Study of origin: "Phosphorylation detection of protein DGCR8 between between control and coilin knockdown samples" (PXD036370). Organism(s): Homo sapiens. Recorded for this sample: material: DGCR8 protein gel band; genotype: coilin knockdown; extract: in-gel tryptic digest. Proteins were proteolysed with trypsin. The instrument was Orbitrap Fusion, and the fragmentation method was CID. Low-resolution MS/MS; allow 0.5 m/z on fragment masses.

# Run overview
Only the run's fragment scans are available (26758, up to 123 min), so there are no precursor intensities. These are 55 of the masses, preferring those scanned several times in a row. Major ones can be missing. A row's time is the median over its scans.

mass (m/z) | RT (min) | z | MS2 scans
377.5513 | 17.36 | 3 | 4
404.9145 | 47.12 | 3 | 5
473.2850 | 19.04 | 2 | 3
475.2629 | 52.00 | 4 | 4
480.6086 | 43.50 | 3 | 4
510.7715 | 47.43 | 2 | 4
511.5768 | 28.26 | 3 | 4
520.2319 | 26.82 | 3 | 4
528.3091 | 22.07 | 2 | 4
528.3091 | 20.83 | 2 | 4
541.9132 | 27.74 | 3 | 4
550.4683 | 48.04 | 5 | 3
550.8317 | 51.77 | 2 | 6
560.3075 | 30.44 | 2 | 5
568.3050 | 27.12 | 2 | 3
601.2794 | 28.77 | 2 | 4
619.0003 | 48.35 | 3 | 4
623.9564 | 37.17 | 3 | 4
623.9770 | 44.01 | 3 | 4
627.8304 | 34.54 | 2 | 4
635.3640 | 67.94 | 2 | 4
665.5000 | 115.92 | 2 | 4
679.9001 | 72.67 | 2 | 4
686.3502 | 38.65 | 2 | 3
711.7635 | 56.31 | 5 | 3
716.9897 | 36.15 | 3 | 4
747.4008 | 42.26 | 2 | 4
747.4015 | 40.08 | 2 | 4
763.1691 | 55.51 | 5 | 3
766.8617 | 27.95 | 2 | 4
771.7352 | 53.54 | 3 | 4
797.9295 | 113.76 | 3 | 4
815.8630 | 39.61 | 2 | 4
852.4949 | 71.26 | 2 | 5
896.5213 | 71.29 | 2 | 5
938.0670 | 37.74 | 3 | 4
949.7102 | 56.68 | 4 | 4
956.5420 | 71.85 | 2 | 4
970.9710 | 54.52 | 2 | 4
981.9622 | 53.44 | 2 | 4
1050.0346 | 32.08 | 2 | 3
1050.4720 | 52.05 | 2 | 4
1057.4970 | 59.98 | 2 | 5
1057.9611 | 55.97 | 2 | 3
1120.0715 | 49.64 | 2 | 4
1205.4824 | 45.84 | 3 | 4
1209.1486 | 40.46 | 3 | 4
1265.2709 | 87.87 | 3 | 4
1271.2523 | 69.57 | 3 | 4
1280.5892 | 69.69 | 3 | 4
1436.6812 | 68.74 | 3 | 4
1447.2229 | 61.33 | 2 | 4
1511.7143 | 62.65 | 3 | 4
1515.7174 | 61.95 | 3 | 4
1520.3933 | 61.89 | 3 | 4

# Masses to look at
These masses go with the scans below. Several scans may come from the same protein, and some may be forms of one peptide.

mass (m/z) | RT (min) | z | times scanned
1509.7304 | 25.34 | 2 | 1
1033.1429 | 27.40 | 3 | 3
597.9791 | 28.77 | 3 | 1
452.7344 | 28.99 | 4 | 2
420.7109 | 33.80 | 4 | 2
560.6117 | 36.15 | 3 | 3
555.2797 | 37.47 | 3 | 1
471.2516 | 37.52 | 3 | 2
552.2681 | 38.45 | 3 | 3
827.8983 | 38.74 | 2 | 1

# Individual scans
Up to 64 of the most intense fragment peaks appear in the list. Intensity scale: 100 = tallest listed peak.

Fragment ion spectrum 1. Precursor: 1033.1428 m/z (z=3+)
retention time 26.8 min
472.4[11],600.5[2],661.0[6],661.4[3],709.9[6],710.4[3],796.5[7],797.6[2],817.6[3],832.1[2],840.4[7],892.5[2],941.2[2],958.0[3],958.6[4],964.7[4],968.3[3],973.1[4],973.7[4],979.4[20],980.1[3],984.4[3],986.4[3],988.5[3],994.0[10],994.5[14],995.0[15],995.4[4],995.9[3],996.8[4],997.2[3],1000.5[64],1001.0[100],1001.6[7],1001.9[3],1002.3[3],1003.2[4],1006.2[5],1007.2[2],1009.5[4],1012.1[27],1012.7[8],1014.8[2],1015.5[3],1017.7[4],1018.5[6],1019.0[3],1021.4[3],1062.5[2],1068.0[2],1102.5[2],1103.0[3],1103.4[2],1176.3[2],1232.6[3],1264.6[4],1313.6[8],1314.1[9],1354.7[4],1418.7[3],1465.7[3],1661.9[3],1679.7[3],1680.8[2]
Matched peaks:
* 472.4 = y4
* 600.5 = y5
* 796.5 = y7
* 1062.5 = y9
* 709.9 = y13²⁺
* 1232.6 = y22²⁺
* 1465.7 = b12
* 1679.7 = b14
* 840.4 = b14²⁺
* 1018.5 = b18²⁺
* 1068.0 = b19²⁺
* 964.7 = y9-H3PO4
* 661.0 = y13-H3PO4²⁺
* 1102.5 = b20-H3PO4²⁺
* 1264.6 = b23-H3PO4²⁺
* 1001.0 = parent-H3PO4³⁺
* 797.6 = y7+i
* 1680.8 = b14+i
Ranked matches:
1) M[Oxidation]KDNEEREQSSDLTPSGDVS[Phospho]PVKPLSR, 90%
Source protein: Microprocessor complex subunit DGCR8 (DGCR8, Q8WYQ5)

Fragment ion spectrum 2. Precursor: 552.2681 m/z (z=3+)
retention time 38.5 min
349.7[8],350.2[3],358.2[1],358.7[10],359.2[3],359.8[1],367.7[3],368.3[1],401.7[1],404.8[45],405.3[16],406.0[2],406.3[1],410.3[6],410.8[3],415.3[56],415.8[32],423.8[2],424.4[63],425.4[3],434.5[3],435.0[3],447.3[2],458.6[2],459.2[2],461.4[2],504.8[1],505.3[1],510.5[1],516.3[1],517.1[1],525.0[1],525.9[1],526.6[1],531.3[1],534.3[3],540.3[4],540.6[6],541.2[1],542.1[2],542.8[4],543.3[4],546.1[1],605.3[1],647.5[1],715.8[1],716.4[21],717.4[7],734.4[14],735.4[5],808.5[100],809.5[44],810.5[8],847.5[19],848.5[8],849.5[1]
Matched peaks: no assignments
Ranked matches: no confident match

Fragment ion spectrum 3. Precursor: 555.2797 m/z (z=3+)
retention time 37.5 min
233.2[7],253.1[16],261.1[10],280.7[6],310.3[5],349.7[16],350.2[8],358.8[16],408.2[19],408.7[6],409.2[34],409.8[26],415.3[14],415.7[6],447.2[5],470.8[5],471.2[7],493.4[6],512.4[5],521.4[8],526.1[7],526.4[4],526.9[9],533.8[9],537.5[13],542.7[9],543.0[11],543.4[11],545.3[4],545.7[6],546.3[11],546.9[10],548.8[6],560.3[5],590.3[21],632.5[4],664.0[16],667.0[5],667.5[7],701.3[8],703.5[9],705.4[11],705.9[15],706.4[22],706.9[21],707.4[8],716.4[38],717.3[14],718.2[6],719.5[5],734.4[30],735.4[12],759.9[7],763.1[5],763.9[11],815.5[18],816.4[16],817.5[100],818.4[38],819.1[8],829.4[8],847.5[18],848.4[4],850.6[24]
Matched peaks:
* 310.3 = y2
* 817.5 = y6
* 409.2 = y6²⁺
* 706.4 = y12²⁺
* 763.9 = y13²⁺
* 253.1 = b2
* 350.2 = b3
* 734.4 = b7
* 847.5 = b8
* 716.4 = b7-H2O
* 358.8 = b7-H2O²⁺
* 415.3 = b8-H2O²⁺
* 717.3 = b7-H2O+i
* 735.4 = b7+i
* 818.4 = y6+i
* 848.4 = b8+i
Ranked matches:
1) HDPPLSSIPC[Carbamidomethyl]LHYK, 99%
Source protein: Microprocessor complex subunit DGCR8 (DGCR8, Q8WYQ5)

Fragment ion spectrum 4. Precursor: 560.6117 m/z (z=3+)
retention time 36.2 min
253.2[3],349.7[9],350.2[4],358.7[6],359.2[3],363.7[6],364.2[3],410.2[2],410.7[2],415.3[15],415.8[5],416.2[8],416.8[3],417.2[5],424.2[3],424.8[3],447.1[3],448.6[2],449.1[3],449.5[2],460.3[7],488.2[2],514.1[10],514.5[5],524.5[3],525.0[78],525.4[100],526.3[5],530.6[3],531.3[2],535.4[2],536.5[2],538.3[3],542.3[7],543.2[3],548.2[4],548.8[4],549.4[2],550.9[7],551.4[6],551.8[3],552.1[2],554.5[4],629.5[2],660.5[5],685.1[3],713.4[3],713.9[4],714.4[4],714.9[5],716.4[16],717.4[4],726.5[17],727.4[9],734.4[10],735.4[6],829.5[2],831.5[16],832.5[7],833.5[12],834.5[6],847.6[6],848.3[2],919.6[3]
Matched peaks:
* 833.5 = y6
* 253.2 = b2
* 350.2 = b3
* 447.1 = b4
* 734.4 = b7
* 847.6 = b8
* 716.4 = b7-H2O
* 415.3 = b8-H2O²⁺
* 717.4 = b7-H2O+i
* 735.4 = b7+i
* 834.5 = y6+i
Ranked matches:
1) HDPPLSSIPC[Carbamidomethyl]LH[Oxidation]YK, 30%
2) HDPPLSSIP[Oxidation]C[Carbamidomethyl]LHYK, 10%
3) another sequence or form, 60%
Too few site-determining ions to place the modification firmly.
Source protein: Microprocessor complex subunit DGCR8 (DGCR8, Q8WYQ5), if the peptide is right

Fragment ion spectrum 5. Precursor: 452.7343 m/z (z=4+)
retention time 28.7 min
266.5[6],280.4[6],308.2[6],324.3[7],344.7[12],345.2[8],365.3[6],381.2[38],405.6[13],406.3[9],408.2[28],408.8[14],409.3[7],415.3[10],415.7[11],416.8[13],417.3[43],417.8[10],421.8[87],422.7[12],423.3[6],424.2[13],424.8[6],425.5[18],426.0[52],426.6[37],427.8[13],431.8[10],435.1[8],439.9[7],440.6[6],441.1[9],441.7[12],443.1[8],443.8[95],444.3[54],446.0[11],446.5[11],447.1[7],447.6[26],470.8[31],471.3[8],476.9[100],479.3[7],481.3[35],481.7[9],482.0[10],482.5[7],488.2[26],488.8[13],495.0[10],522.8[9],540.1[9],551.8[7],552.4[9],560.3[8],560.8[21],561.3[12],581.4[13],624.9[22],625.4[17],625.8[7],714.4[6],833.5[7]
Matched peaks:
* 581.4 = y9²⁺
* 624.9 = y10²⁺
* 417.3 = y10³⁺
* 560.3 = b5
* 324.3 = b6²⁺
* 424.2 = b8²⁺
* 560.8 = b10²⁺
Ranked matches:
1) HDPPLSSIP[Oxidation]C[Carbamidomethyl]LHYKK, 35%
2) another sequence or form, 65%
Source protein: Microprocessor complex subunit DGCR8 (DGCR8, Q8WYQ5), if the peptide is right

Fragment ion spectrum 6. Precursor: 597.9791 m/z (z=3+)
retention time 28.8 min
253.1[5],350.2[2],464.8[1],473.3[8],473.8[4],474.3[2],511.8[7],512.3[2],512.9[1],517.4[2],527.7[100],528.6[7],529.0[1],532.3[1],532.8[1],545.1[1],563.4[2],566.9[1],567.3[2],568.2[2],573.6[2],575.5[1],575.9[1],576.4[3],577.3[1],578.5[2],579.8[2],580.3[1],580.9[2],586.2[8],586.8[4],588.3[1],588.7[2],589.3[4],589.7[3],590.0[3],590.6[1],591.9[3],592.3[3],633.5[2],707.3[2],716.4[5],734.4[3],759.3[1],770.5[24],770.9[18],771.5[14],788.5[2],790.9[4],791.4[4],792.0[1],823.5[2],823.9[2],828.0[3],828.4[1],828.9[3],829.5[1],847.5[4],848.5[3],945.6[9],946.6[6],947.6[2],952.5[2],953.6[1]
Compared with scan 3, the neutral mass is about 128.10 Da heavier. Recurring here: that scan's b2, b7 and b8. Moved by the same mass, divided by the ion's charge: that scan's y6 to 945.6 (y7 here), y12²⁺ to 770.5 (y13²⁺ here), y13²⁺ to 828.0 (y14²⁺ here).
Matched peaks:
* 945.6 = y7
* 770.5 = y13²⁺
* 828.0 = y14²⁺
* 253.1 = b2
* 734.4 = b7
* 847.5 = b8
* 823.5 = b14²⁺
* 946.6 = y7+i
Ranked matches:
1) HDPPLSSIPC[Carbamidomethyl]LHYKK, 99%
Source protein: Microprocessor complex subunit DGCR8 (DGCR8, Q8WYQ5)

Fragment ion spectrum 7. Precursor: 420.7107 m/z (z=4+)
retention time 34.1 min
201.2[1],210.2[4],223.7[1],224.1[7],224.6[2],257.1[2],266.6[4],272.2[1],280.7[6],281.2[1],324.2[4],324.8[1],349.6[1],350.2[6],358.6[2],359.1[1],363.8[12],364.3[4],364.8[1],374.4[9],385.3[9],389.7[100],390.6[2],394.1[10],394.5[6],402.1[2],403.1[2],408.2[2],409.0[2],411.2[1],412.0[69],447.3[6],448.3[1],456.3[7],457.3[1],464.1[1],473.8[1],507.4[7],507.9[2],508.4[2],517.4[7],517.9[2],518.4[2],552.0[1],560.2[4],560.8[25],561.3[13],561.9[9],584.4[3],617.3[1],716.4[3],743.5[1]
Matched peaks:
* 517.4 = y8²⁺
* 560.8 = y9²⁺
* 374.4 = y9³⁺
* 412.0 = y10³⁺
* 350.2 = b3
* 447.3 = b4
* 224.1 = b4²⁺
* 560.2 = b5
* 280.7 = b5²⁺
* 324.2 = b6²⁺
* 716.4 = b7-H2O
* 448.3 = b4+i
Ranked matches:
1) HDPPLSSIPC[Carbamidomethyl]LH[Oxidation]YK, 50%
2) HDPPLSSIP[Oxidation]C[Carbamidomethyl]LHYK, 20%
3) another sequence or form, 30%
Too few site-determining ions to place the modification firmly.
Source protein: Microprocessor complex subunit DGCR8 (DGCR8, Q8WYQ5), if the peptide is right

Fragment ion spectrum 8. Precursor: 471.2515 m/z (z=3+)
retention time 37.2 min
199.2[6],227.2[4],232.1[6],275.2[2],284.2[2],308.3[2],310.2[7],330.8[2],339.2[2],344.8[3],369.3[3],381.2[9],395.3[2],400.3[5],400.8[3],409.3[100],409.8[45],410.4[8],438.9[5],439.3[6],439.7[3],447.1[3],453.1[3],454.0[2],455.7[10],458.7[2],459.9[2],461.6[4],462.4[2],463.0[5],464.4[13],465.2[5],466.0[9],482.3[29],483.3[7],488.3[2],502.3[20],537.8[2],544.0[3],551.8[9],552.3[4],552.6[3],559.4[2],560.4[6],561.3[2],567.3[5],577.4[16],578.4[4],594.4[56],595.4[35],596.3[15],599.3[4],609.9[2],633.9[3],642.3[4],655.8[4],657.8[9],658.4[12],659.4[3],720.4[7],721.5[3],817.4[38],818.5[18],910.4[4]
Relative to scan 3, the neutral mass is about 252.08 Da lighter. Shared peaks include scan 3's y2, y6 and y6²⁺. Shifted by that mass: that scan's b7 to 482.3 (b5 here).
Matched peaks:
* 310.2 = y2
* 560.4 = y4
* 720.4 = y5
* 817.4 = y6
* 409.3 = y6²⁺
* 466.0 = y7²⁺
* 657.8 = y11²⁺
* 308.3 = b3
* 395.3 = b4
* 482.3 = b5
* 551.8 = b10²⁺
* 464.4 = b5-H2O
* 577.4 = b6-H2O
* 465.2 = b5-H2O+i
* 561.3 = y4+i
* 578.4 = b6-H2O+i
* 721.5 = y5+i
* 818.5 = y6+i
Ranked matches:
1) PPLSSIPC[Carbamidomethyl]LHYK, 99%
Source protein: Microprocessor complex subunit DGCR8 (DGCR8, Q8WYQ5)

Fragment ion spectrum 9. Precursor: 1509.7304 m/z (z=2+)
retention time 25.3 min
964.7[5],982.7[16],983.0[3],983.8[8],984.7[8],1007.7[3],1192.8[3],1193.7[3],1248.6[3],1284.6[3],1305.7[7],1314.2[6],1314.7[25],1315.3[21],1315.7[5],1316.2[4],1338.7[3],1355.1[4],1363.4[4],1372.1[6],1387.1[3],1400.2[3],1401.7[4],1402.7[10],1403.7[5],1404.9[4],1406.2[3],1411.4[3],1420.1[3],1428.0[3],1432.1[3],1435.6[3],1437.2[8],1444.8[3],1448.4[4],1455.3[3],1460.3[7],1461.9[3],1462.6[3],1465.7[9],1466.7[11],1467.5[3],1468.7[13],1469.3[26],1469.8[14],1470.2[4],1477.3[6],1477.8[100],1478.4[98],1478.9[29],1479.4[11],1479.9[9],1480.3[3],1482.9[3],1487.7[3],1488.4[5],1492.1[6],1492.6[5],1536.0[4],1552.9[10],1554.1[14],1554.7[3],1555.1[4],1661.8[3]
Matched peaks:
* 982.7 = y9
* 1338.7 = y13
* 1552.9 = y15
* 1465.7 = b12
* 964.7 = y9-H2O
* 1536.0 = y15-NH3
* 1661.8 = b14-H2O
Ranked matches:
1) M[Oxidation]KDNEEREQSSDLTPSGDVSPVKPLSR isolated at M+1, 90%
Source protein: Microprocessor complex subunit DGCR8 (DGCR8, Q8WYQ5)

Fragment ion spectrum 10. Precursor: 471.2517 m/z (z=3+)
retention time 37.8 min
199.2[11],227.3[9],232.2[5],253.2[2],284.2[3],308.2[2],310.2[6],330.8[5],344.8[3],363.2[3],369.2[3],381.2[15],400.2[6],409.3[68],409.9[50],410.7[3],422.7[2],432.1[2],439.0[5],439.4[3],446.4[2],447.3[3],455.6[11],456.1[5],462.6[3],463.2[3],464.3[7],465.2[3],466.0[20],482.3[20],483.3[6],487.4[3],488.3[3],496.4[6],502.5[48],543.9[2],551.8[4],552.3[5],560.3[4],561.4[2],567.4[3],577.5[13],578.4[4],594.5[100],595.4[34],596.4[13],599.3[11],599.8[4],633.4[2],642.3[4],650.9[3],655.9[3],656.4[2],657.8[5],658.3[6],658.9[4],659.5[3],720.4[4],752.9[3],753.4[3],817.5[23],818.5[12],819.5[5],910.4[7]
The same precursor as scan 8. The peaks in common include that scan's b3, b5, y2, y4, y5, y6, y6²⁺ and y7²⁺.
Matched peaks:
* 310.2 = y2
* 447.3 = y3
* 560.3 = y4
* 720.4 = y5
* 817.5 = y6
* 409.3 = y6²⁺
* 466.0 = y7²⁺
* 308.2 = b3
* 482.3 = b5
* 464.3 = b5-H2O
* 577.5 = b6-H2O
* 578.4 = b6-H2O+i
* 818.5 = y6+i
Ranked matches:
1) PPLSSIPC[Carbamidomethyl]LHYK, 99%
Source protein: Microprocessor complex subunit DGCR8 (DGCR8, Q8WYQ5)

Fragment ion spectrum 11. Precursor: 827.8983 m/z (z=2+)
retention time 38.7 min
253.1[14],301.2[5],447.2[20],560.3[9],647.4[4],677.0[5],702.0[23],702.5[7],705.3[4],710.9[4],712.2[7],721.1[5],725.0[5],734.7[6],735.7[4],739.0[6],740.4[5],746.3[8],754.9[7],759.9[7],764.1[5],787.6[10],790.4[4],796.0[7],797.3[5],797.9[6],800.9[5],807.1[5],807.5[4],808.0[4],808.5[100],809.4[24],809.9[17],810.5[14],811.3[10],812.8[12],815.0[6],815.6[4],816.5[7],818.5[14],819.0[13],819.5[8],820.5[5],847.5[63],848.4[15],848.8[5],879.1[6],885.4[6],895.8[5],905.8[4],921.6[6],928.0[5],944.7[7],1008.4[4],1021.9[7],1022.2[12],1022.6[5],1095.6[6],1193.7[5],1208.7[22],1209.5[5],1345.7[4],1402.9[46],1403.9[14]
Compared with scan 3, this peptide measures about 9.04 Da lighter. Shared peaks include scan 3's b2 and b8. Moved by the same mass, divided by the ion's charge: scan 3's y6 to 808.5, y12²⁺ to 702.0.
Matched peaks:
* 808.5 = y6
* 921.6 = y7
* 1008.4 = y8
* 1208.7 = y10
* 1402.9 = y12
* 702.0 = y12²⁺
* 253.1 = b2
* 647.4 = b6
* 847.5 = b8
* 1345.7 = b12
* 790.4 = y6-H2O
* 447.2 = y3 or b4
* 560.3 = b5 or y4
* 819.0 = parent-H2O²⁺
* 809.4 = y6+i
* 848.4 = b8+i
* 1209.5 = y10+i
* 1403.9 = y12+i
Ranked matches:
1) HDPPLSSIPC[Trioxidation]LHYK, 85%
2) another sequence or form, 15%
Source protein: Microprocessor complex subunit DGCR8 (DGCR8, Q8WYQ5)

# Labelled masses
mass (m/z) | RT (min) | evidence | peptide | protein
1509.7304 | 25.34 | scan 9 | M[Oxidation]KDNEEREQSSDLTPSGDVSPVKPLSR isolated at M+1 | DGCR8
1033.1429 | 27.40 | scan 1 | M[Oxidation]KDNEEREQSSDLTPSGDVS[Phospho]PVKPLSR | DGCR8
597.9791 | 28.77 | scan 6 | HDPPLSSIPC[Carbamidomethyl]LHYKK | DGCR8
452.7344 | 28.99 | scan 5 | HDPPLSSIP[Oxidation]C[Carbamidomethyl]LHYKK (only a guess) | DGCR8, if the peptide is right
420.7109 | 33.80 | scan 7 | HDPPLSSIPC[Carbamidomethyl]LH[Oxidation]YK (uncertain) | DGCR8, if the peptide is right
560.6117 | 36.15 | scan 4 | HDPPLSSIPC[Carbamidomethyl]LH[Oxidation]YK (only a guess) | DGCR8, if the peptide is right
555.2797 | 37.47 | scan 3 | HDPPLSSIPC[Carbamidomethyl]LHYK | DGCR8
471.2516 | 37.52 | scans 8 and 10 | PPLSSIPC[Carbamidomethyl]LHYK | DGCR8
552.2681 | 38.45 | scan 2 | not assigned | -
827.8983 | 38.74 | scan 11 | HDPPLSSIPC[Trioxidation]LHYK | DGCR8

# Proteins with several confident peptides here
- Scans 1, 3, 6, 8, 9, 10 and 11: 4 peptides of Microprocessor complex subunit DGCR8 (DGCR8, Q8WYQ5). These scans cover residues 343-384 of its 773 residues. Scans 4, 5 and 7 may belong here too.